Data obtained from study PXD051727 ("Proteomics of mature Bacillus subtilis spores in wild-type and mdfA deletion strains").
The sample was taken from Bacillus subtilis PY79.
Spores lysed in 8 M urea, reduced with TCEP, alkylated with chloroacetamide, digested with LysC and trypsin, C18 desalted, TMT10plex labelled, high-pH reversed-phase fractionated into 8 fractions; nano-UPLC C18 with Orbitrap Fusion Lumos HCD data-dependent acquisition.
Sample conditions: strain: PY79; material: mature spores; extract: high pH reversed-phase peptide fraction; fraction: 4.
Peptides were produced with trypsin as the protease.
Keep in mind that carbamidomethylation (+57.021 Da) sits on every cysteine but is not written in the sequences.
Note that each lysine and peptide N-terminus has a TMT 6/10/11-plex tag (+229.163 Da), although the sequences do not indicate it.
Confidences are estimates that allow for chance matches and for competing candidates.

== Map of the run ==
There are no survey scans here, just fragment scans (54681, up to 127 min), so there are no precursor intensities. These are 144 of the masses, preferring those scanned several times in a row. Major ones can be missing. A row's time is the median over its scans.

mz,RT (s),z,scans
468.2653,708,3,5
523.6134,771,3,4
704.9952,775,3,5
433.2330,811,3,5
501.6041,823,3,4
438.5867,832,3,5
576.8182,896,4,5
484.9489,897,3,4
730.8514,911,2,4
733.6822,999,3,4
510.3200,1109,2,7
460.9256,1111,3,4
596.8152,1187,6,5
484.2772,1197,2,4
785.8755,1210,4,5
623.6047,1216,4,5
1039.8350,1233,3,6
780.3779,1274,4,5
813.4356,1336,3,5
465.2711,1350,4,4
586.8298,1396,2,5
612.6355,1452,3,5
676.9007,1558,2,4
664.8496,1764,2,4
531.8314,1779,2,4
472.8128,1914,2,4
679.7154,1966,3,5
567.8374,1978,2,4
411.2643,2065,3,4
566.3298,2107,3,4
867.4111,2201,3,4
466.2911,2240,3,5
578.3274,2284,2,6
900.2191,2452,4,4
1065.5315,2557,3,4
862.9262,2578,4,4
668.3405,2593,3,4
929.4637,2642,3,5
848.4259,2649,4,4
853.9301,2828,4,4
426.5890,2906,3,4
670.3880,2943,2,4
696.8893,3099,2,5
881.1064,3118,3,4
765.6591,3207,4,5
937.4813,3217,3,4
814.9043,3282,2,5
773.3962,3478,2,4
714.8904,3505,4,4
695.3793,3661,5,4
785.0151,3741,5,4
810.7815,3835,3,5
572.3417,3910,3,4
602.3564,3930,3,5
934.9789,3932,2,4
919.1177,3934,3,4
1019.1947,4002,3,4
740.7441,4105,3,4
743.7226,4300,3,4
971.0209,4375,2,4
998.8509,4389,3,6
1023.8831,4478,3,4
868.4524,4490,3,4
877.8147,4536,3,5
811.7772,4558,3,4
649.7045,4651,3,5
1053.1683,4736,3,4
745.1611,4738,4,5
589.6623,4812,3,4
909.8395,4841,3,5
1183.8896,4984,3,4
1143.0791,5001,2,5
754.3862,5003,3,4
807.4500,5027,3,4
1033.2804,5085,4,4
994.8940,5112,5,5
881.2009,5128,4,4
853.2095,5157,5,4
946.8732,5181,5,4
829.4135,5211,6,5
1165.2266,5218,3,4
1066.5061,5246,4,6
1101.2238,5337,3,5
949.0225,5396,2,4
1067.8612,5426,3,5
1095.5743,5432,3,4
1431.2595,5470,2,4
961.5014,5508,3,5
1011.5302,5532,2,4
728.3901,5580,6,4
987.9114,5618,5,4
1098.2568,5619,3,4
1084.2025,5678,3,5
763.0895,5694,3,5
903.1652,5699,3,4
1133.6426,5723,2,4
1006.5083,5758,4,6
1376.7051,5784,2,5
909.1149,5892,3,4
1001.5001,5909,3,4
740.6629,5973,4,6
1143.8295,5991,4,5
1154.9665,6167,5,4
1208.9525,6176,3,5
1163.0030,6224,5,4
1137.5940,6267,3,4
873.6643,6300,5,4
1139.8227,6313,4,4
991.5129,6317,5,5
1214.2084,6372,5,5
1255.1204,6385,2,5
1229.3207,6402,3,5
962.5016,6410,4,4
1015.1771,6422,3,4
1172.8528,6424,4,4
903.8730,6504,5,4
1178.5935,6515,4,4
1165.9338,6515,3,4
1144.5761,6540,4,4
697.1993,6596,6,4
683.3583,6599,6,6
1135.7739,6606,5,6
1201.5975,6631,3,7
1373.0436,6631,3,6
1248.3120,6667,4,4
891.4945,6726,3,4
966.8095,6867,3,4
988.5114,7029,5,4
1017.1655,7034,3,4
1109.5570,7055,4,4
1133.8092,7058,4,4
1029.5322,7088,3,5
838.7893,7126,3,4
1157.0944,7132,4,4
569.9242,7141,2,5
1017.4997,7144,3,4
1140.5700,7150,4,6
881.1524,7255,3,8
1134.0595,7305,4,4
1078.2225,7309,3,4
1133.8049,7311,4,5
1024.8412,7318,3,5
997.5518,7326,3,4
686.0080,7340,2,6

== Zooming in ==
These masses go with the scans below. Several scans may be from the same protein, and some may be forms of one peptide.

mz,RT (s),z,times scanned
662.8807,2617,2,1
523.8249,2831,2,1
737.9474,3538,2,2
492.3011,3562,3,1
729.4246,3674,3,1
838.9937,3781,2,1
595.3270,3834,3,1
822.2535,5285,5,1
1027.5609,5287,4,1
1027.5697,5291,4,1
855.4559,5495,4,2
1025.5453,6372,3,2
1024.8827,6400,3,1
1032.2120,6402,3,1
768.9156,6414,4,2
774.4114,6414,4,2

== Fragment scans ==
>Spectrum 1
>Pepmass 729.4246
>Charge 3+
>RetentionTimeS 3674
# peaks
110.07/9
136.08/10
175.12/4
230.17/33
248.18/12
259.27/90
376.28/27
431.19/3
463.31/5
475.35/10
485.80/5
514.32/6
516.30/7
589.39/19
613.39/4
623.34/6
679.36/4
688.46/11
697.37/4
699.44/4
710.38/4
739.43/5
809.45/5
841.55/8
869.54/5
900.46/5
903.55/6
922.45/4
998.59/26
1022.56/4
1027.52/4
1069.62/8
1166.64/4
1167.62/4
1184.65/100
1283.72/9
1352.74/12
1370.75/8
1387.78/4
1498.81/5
Match: RIAEGLEADVSQVNVK
Certainty: almost certain, 99%
From: 2-C-methyl-D-erythritol 2,4-cyclodiphosphate synthase (ispF, Q06756)
Annotated peaks: [(230.17, "cleaved tag"), (376.28, "y1"), (475.35, "y2"), (589.39, "y3"), (688.46, "y4"), (699.44, "b4"), (739.43, "b5-17"), (841.55, "a6"), (869.54, "b6"), (903.55, "y6"), (998.59, "b7"), (1069.62, "b8"), (1166.64, "b9-18"), (1167.62, "b9-17"), (1184.65, "b9"), (1283.72, "b10"), (1352.74, "b11-18"), (1370.75, "b11"), (1498.81, "b12")]
Probable second peptide in the scan: GNIVDGDQIM[+15.9949]YICSK, charge 3, m/z 729.71; its peaks: y2 463.31, b3 514.32, b4 613.39, y3 623.34, b7 900.46

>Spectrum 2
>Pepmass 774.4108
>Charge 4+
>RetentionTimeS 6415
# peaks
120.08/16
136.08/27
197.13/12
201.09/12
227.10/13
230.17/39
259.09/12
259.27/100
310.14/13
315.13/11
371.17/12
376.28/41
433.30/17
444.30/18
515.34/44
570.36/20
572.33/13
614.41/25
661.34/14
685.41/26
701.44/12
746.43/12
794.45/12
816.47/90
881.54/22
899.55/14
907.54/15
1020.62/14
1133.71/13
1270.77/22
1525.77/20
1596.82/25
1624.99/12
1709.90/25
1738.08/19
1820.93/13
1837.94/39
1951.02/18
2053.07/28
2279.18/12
Match: unassigned

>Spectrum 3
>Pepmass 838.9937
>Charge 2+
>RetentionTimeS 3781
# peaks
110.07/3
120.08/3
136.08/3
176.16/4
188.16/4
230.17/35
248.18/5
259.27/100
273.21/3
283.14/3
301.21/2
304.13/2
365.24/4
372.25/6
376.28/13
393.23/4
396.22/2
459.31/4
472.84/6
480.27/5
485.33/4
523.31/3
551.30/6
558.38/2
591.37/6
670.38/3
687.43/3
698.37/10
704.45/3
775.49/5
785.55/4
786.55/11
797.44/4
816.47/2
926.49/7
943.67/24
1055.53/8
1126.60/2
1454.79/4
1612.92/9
Match: unknown

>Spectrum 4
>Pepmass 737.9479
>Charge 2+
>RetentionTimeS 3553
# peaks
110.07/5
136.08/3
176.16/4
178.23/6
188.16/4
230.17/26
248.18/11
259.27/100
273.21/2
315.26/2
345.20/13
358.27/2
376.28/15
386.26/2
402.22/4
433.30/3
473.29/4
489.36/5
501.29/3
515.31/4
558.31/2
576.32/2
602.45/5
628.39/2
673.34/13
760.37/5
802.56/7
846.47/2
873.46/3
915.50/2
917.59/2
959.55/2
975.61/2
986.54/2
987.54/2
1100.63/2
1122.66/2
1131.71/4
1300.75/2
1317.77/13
Match: GVELASELAK
Certainty: about even, 60%
Lower-ranked matches: GVELASEALK, less likely, 30%
From: Malonyl CoA-acyl carrier protein transacylase (fabD, P71019), if the peptide is right
Annotated peaks for the first candidate: [(230.17, "cleaved tag"), (358.27, "a2"), (376.28, "y1"), (386.26, "b2"), (515.31, "b3"), (628.39, "b4"), (915.50, "b7")]

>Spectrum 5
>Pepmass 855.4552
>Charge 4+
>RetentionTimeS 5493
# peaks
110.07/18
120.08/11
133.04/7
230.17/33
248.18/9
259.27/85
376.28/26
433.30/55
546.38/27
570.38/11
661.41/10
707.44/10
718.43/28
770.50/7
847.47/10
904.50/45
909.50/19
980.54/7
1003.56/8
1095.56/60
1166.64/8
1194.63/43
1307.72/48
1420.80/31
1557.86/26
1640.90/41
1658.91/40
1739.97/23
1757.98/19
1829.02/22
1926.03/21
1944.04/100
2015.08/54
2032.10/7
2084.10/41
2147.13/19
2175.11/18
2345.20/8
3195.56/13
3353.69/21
Match: GLLGHSDADVLLHTVADACLGAVGEGDIGK
Certainty: almost certain, 99%
From: 2-C-methyl-D-erythritol 2,4-cyclodiphosphate synthase (ispF, Q06756)
Annotated peaks: [(110.07, "imm. H"), (133.04, "imm. C(cam)"), (230.17, "cleaved tag"), (376.28, "y1"), (433.30, "y2"), (546.38, "y3"), (570.38, "b4"), (661.41, "y4"), (707.44, "b5"), (718.43, "y5"), (847.47, "y6"), (904.50, "y7"), (909.50, "b7"), (980.54, "b8"), (1003.56, "y8"), (1095.56, "b9"), (1166.64, "a10"), (1194.63, "b10"), (1307.72, "b11"), (1420.80, "b12"), (1557.86, "b13"), (1640.90, "b14-18"), (1658.91, "b14"), (1739.97, "b15-18"), (1757.98, "b15"), (1829.02, "b16"), (1926.03, "b17-18"), (1944.04, "b17"), (2015.08, "b18"), (2147.13, "a19"), (2175.11, "b19"), (2345.20, "b21")]

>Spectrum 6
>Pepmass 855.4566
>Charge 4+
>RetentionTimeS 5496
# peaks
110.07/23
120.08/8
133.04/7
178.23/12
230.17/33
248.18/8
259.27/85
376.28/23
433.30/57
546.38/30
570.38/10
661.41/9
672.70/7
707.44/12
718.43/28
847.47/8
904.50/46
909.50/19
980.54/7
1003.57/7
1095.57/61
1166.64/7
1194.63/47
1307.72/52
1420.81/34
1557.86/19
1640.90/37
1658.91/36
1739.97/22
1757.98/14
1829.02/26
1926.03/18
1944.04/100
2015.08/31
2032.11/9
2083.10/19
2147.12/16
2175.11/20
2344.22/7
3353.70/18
Same precursor as scan 5 and at about the same time. Shared peaks include scan 5's y1, y2, y3, y4, y5, y6, y7 and y8.
Match: GLLGHSDADVLLHTVADACLGAVGEGDIGK
Certainty: almost certain, 99%
From: 2-C-methyl-D-erythritol 2,4-cyclodiphosphate synthase (ispF, Q06756)
Annotated peaks: [(110.07, "imm. H"), (133.04, "imm. C(cam)"), (230.17, "cleaved tag"), (376.28, "y1"), (433.30, "y2"), (546.38, "y3"), (570.38, "b4"), (661.41, "y4"), (707.44, "b5"), (718.43, "y5"), (847.47, "y6"), (904.50, "y7"), (909.50, "b7"), (980.54, "b8"), (1003.57, "y8"), (1095.57, "b9"), (1166.64, "a10"), (1194.63, "b10"), (1307.72, "b11"), (1420.81, "b12"), (1557.86, "b13"), (1640.90, "b14-18"), (1658.91, "b14"), (1739.97, "b15-18"), (1757.98, "b15"), (1829.02, "b16"), (1926.03, "b17-18"), (1944.04, "b17"), (2015.08, "b18"), (2147.12, "a19"), (2175.11, "b19")]

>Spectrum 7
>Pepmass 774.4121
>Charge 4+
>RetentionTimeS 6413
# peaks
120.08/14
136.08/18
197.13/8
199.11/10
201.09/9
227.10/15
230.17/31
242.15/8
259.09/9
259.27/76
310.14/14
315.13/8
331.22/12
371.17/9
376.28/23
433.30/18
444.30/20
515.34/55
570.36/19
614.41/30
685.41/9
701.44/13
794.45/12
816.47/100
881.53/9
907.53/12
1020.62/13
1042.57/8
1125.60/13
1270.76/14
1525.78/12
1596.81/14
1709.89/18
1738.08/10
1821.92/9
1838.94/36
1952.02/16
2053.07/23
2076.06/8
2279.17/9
Match: TIAVSDPETIELAIQTLKEENDNA and a sodium ion in place of a proton (+21.982 Da), position not fixed by the fragments
Certainty: highly likely, 90%
From: Malonyl CoA-acyl carrier protein transacylase (fabD, P71019)
Annotated peaks: [(199.11, "internal PE-28"), (227.10, "internal PE"), (230.17, "cleaved tag"), (242.15, "internal IQ"), (331.22, "b1"), (444.30, "b2"), (515.34, "b3"), (614.41, "b4"), (701.44, "b5"), (816.47, "b6"), (1042.57, "b8"), (1125.60, "b9-18"), (1525.78, "y11"), (1596.81, "y12"), (1709.89, "y13"), (1821.92, "y14-17"), (1838.94, "y14"), (1952.02, "y15"), (2053.07, "y16"), (2279.17, "y18")]

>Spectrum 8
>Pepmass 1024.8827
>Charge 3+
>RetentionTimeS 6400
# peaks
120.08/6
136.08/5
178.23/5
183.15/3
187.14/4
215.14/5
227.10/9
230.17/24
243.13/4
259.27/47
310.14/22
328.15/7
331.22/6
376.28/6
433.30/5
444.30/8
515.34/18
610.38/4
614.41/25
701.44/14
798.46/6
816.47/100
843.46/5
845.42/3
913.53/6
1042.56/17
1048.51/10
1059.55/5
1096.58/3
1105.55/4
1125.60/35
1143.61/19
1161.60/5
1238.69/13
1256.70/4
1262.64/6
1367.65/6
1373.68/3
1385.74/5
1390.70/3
Relative to scan 7, this peptide measures about 21.99 Da lighter. Shared peaks include that scan's b1, b2, b3, b4, b5, b6 and b8.
Match: TIAVSDPETIELAIQTLKEENDNA
Certainty: almost certain, 99%
From: Malonyl CoA-acyl carrier protein transacylase (fabD, P71019)
Annotated peaks: [(187.14, "internal TI-28"), (215.14, "internal TI"), (227.10, "internal PE"), (230.17, "cleaved tag"), (243.13, "internal IE"), (310.14, "internal PET-18"), (328.15, "internal PET"), (331.22, "b1"), (444.30, "b2"), (515.34, "b3"), (614.41, "b4"), (701.44, "b5"), (798.46, "b6-18"), (816.47, "b6"), (913.53, "b7"), (1042.56, "b8"), (1048.51, "y7"), (1125.60, "b9-18"), (1143.61, "b9"), (1161.60, "y8"), (1238.69, "b10-18"), (1256.70, "b10"), (1262.64, "y9"), (1373.68, "y10-17"), (1385.74, "b11"), (1390.70, "y10")]

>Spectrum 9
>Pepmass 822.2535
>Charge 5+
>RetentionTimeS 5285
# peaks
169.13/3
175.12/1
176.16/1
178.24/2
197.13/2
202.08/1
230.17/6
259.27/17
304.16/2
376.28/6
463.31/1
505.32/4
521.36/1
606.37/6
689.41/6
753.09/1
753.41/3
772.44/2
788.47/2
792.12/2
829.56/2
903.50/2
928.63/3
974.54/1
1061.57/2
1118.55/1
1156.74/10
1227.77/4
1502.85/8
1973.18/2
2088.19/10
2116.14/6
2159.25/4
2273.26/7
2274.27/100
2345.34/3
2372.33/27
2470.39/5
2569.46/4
Match: LKEVLDACDIKDADVPVISNVSADVM[+15.9949]TEK
Certainty: almost certain, 99%
From: Malonyl CoA-acyl carrier protein transacylase (fabD, P71019)
Annotated peaks: [(169.13, "internal VP-28"), (197.13, "internal VP"), (202.08, "internal SN"), (230.17, "cleaved tag"), (376.28, "y1"), (505.32, "y2"), (521.36, "b5^2"), (606.37, "y3"), (689.41, "y4-64"), (753.41, "y4"), (788.47, "y5-64"), (829.56, "b3"), (903.50, "y6-64"), (928.63, "b4"), (974.54, "y7-64"), (1061.57, "y8-64"), (1156.74, "b6"), (1227.77, "b7"), (1973.18, "b11"), (2088.19, "b12"), (2159.25, "b13"), (2274.27, "b14"), (2470.39, "b16"), (2569.46, "b17")]

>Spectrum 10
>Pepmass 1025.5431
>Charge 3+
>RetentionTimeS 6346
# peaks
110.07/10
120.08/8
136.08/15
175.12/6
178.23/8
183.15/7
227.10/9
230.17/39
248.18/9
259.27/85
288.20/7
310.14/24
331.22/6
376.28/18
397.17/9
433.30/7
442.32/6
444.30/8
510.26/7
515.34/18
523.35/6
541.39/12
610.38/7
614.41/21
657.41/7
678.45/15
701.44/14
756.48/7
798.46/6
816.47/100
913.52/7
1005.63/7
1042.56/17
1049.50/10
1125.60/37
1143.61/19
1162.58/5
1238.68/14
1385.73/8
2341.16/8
Match: TIAVSDPETIELAIQTLKEEN[+0.9840]DNA selected as M+1
Certainty: more likely than not, 75%
Lower-ranked matches: TIAVSDPETIELAIQ[+0.9840]TLKEENDN[+0.9840]A, less likely, 10%; TIAVSDPETIELAIQ[+0.9840]TLKEEN[+0.9840]DNA, less likely, 5%
From: Malonyl CoA-acyl carrier protein transacylase (fabD, P71019)
Annotated peaks for the first candidate: [(227.10, "internal PE"), (230.17, "cleaved tag"), (331.22, "b1"), (444.30, "b2"), (515.34, "b3"), (614.41, "b4"), (701.44, "b5"), (798.46, "b6-18"), (816.47, "b6"), (913.52, "b7"), (1042.56, "b8"), (1049.50, "y7"), (1125.60, "b9-18"), (1143.61, "b9"), (1162.58, "y8"), (1238.68, "b10-18"), (1385.73, "b11")]

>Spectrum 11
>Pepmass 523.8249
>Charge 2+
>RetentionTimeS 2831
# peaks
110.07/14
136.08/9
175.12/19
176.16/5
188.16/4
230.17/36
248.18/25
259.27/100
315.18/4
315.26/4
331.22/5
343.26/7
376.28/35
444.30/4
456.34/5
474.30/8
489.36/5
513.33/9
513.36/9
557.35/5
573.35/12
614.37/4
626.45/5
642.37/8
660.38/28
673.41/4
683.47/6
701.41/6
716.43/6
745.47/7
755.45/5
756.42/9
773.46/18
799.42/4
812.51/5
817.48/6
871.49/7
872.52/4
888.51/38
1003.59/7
Match: TIESLVR
Certainty: almost certain, 99%
From: Uncharacterized MscS family protein YfkC (yfkC, O35043)
Annotated peaks: [(175.12, "y1"), (230.17, "cleaved tag"), (331.22, "b1"), (444.30, "b2"), (474.30, "y4"), (573.35, "b3"), (642.37, "b4-18"), (660.38, "b4"), (716.43, "y6"), (745.47, "a5"), (755.45, "b5-18"), (773.46, "b5"), (872.52, "b6")]

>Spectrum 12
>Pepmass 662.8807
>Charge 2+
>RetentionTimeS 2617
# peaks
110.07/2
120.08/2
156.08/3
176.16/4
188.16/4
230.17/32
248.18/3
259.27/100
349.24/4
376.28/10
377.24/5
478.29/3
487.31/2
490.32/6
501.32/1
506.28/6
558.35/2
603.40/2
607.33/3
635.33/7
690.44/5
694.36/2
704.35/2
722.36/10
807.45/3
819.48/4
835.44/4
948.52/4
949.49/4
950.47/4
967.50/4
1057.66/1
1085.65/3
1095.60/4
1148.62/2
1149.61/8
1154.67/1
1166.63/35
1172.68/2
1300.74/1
Match: FEESINK
Certainty: almost certain, 99%
From: Malonyl CoA-acyl carrier protein transacylase (fabD, P71019)
Annotated peaks: [(120.08, "imm. F"), (230.17, "cleaved tag"), (349.24, "a1"), (376.28, "y1"), (377.24, "b1"), (478.29, "a2"), (490.32, "y2"), (506.28, "b2"), (603.40, "y3"), (607.33, "a3"), (635.33, "b3"), (690.44, "y4"), (694.36, "a4"), (704.35, "b4-18"), (722.36, "b4"), (807.45, "a5"), (819.48, "y5"), (835.44, "b5"), (948.52, "y6"), (949.49, "b6")]

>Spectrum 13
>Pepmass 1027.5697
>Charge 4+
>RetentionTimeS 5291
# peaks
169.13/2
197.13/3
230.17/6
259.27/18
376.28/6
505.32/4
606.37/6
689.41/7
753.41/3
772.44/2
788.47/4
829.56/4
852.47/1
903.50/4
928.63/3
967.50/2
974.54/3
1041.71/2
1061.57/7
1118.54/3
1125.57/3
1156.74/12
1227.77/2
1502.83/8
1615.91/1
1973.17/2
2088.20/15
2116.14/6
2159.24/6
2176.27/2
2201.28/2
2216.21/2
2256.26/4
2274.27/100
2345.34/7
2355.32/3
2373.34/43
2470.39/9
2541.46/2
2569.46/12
The same neutral mass as scan 9, in a different charge state and at about the same time. The peaks in common include that scan's b13, b14, b16, b17, y1, y2, y3 and y4.
Match: LKEVLDACDIKDADVPVISNVSADVM[+15.9949]TEK
Certainty: almost certain, 99%
From: Malonyl CoA-acyl carrier protein transacylase (fabD, P71019)
Annotated peaks: [(169.13, "internal VP-28"), (197.13, "internal VP"), (230.17, "cleaved tag"), (376.28, "y1"), (505.32, "y2"), (606.37, "y3"), (689.41, "y4-64"), (753.41, "y4"), (788.47, "y5-64"), (829.56, "b3"), (852.47, "y5"), (903.50, "y6-64"), (928.63, "b4"), (967.50, "y6"), (974.54, "y7-64"), (1041.71, "b5"), (1061.57, "y8-64"), (1125.57, "y8"), (1156.74, "b6"), (1227.77, "b7"), (1502.83, "b9"), (1615.91, "b10"), (1973.17, "b11"), (2088.20, "b12"), (2159.24, "b13"), (2256.26, "b14-18"), (2274.27, "b14"), (2345.34, "a15"), (2355.32, "b15-18"), (2373.34, "b15"), (2470.39, "b16"), (2541.46, "a17"), (2569.46, "b17")]

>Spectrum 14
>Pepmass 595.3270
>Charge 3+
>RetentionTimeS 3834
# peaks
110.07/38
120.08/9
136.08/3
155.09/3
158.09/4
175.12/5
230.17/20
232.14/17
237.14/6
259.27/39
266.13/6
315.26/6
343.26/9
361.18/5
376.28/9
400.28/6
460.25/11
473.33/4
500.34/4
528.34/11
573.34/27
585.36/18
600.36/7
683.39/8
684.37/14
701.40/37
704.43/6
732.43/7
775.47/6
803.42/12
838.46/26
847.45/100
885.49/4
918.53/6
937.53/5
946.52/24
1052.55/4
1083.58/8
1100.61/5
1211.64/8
Match: IGQGFDVHQLVEGR
Certainty: almost certain, 99%
From: 2-C-methyl-D-erythritol 2,4-cyclodiphosphate synthase (ispF, Q06756)
Annotated peaks: [(110.07, "imm. H"), (120.08, "imm. F"), (158.09, "y1-17"), (175.12, "y1"), (230.17, "cleaved tag"), (232.14, "y2"), (237.14, "internal VH"), (266.13, "internal HQ"), (315.26, "a1"), (343.26, "b1"), (361.18, "y3"), (400.28, "b2"), (460.25, "y4"), (500.34, "a3"), (528.34, "b3"), (573.34, "y5"), (585.36, "b4"), (683.39, "y6-18"), (684.37, "y6-17"), (701.40, "y6"), (704.43, "a5"), (732.43, "b5"), (838.46, "y7"), (847.45, "b6"), (918.53, "a7"), (937.53, "y8"), (946.52, "b7"), (1052.55, "y9"), (1083.58, "b8"), (1211.64, "b9")]

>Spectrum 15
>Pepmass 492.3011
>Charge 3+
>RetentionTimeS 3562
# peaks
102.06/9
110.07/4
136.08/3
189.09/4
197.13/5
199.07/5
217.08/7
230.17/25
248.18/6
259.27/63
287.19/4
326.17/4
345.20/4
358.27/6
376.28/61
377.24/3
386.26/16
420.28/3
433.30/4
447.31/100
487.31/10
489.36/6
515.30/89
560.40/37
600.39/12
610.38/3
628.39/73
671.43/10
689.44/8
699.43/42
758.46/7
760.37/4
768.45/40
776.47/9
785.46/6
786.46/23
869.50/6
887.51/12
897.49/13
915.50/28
Match: GVELASELAK
Certainty: almost certain, 99%
From: Malonyl CoA-acyl carrier protein transacylase (fabD, P71019)
Annotated peaks: [(102.06, "imm. E"), (189.09, "internal SE-28"), (199.07, "internal SE-18"), (217.08, "internal SE"), (230.17, "cleaved tag"), (287.19, "b1"), (358.27, "a2"), (376.28, "y1"), (386.26, "b2"), (447.31, "y2"), (487.31, "a3"), (515.30, "b3"), (560.40, "y3"), (600.39, "a4"), (610.38, "b4-18"), (628.39, "b4"), (671.43, "y4-18"), (689.44, "y4"), (699.43, "b5"), (758.46, "y5-18"), (768.45, "b6-18"), (776.47, "y5"), (786.46, "b6"), (887.51, "a7"), (897.49, "b7-18"), (915.50, "b7")]

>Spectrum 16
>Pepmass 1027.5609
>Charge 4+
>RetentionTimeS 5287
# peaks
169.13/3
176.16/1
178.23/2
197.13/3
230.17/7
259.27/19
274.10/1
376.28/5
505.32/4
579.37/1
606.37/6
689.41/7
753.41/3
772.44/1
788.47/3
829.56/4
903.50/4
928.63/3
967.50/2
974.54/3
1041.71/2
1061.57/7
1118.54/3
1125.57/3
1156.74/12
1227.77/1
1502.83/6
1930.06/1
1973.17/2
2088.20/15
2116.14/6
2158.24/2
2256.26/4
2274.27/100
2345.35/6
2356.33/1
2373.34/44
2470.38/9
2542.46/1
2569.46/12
The same neutral mass as scan 9, in a different charge state and at about the same time. Recurring here: scan 9's b12, b14, b16, b17, y1, y2, y3 and y4.
Match: LKEVLDACDIKDADVPVISNVSADVM[+15.9949]TEK
Certainty: almost certain, 99%
From: Malonyl CoA-acyl carrier protein transacylase (fabD, P71019)
Annotated peaks: [(169.13, "internal VP-28"), (197.13, "internal VP"), (230.17, "cleaved tag"), (274.10, "internal SAD"), (376.28, "y1"), (505.32, "y2"), (606.37, "y3"), (689.41, "y4-64"), (753.41, "y4"), (788.47, "y5-64"), (829.56, "b3"), (903.50, "y6-64"), (928.63, "b4"), (967.50, "y6"), (974.54, "y7-64"), (1041.71, "b5"), (1061.57, "y8-64"), (1125.57, "y8"), (1156.74, "b6"), (1227.77, "b7"), (1502.83, "b9"), (1973.17, "b11"), (2088.20, "b12"), (2256.26, "b14-18"), (2274.27, "b14"), (2345.35, "a15"), (2356.33, "b15-17"), (2373.34, "b15"), (2470.38, "b16"), (2569.46, "b17")]

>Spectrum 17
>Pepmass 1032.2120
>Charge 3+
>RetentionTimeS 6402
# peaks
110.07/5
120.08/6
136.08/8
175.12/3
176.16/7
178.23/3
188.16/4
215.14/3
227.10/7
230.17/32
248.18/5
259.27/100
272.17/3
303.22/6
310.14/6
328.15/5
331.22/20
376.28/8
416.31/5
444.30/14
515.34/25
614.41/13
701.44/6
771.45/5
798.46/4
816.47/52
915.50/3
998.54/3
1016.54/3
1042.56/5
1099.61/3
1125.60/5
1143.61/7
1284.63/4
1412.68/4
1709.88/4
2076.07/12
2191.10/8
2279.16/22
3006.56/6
Match: TIAVSDPETIELAIQTLKEENDNA and a sodium ion in place of a proton (+21.982 Da), position not fixed by the fragments
Certainty: about even, 40%
Lower-ranked matches: anything else, about even, 60%
From: Malonyl CoA-acyl carrier protein transacylase (fabD, P71019), if the peptide is right
Annotated peaks: [(215.14, "internal TI"), (227.10, "internal PE"), (230.17, "cleaved tag"), (303.22, "a1"), (310.14, "internal PET-18"), (328.15, "internal PET"), (331.22, "b1"), (416.31, "a2"), (444.30, "b2"), (515.34, "b3"), (614.41, "b4"), (701.44, "b5"), (798.46, "b6-18"), (816.47, "b6"), (1042.56, "b8"), (1125.60, "b9-18"), (1143.61, "b9"), (1284.63, "y9"), (1412.68, "y10"), (1709.88, "y13"), (2279.16, "y18")]

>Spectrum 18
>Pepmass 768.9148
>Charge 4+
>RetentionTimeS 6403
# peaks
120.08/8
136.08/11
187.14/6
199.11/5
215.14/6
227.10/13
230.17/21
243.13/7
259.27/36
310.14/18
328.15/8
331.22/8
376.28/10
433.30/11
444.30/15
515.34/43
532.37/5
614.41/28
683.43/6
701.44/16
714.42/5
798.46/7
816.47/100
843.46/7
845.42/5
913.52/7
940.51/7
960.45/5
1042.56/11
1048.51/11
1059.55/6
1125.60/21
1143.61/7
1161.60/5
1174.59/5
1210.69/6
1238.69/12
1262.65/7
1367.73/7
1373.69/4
The same neutral mass as scan 8, in a different charge state and at about the same time. The peaks in common include scan 8's b5, b6, b7, b8, b9, y7, y8 and y9.
Match: TIAVSDPETIELAIQTLKEENDNA
Certainty: almost certain, 99%
From: Malonyl CoA-acyl carrier protein transacylase (fabD, P71019)
Annotated peaks: [(187.14, "internal TI-28"), (199.11, "internal PE-28"), (215.14, "internal TI"), (227.10, "internal PE"), (230.17, "cleaved tag"), (243.13, "internal IE"), (310.14, "internal PET-18"), (328.15, "internal PET"), (331.22, "b1"), (444.30, "b2"), (515.34, "b3"), (614.41, "b4"), (683.43, "b5-18"), (701.44, "b5"), (798.46, "b6-18"), (816.47, "b6"), (913.52, "b7"), (1042.56, "b8"), (1048.51, "y7"), (1125.60, "b9-18"), (1143.61, "b9"), (1161.60, "y8"), (1238.69, "b10-18"), (1262.65, "y9"), (1367.73, "b11-18"), (1373.69, "y10-17")]

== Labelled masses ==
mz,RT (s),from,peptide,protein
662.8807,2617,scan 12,FEESINK,fabD
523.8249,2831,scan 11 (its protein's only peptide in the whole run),TIESLVR,yfkC (rests on one peptide)
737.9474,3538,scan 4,GVELASELAK (uncertain),"fabD, if the peptide is right"
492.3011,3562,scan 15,GVELASELAK,fabD
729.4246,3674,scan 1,RIAEGLEADVSQVNVK,ispF
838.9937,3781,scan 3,unlabelled,-
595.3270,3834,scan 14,IGQGFDVHQLVEGR,ispF
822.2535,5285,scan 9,LKEVLDACDIKDADVPVISNVSADVM[+15.9949]TEK,fabD
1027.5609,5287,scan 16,LKEVLDACDIKDADVPVISNVSADVM[+15.9949]TEK,fabD
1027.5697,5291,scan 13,LKEVLDACDIKDADVPVISNVSADVM[+15.9949]TEK,fabD
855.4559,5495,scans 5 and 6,GLLGHSDADVLLHTVADACLGAVGEGDIGK,ispF
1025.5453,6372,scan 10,TIAVSDPETIELAIQTLKEEN[+0.9840]DNA selected as M+1 (modification uncertain),fabD
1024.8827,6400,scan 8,TIAVSDPETIELAIQTLKEENDNA,fabD
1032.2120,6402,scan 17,TIAVSDPETIELAIQTLKEENDNA with a sodium ion in place of a proton (+21.982 Da); the site is not settled (only a guess),"fabD, if the peptide is right"
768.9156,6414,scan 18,TIAVSDPETIELAIQTLKEENDNA,fabD
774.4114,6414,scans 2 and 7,"TIAVSDPETIELAIQTLKEENDNA, carrying a sodium ion in place of a proton (+21.982 Da) at an undetermined site",fabD

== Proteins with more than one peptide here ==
- Scans 1, 5, 6 and 14: 3 peptides of 2-C-methyl-D-erythritol 2,4-cyclodiphosphate synthase (ispF, Q06756). These scans cover residues 4-17, 31-60 and 116-131 of its 158 residues.
- Scans 7, 8, 9, 10, 12, 13, 15, 16 and 18: 4 peptides of Malonyl CoA-acyl carrier protein transacylase (fabD, P71019). These scans cover residues 175-184, 212-240, 257-263 and 294-317 of its 317 residues. Scans 4 and 17 may belong here too.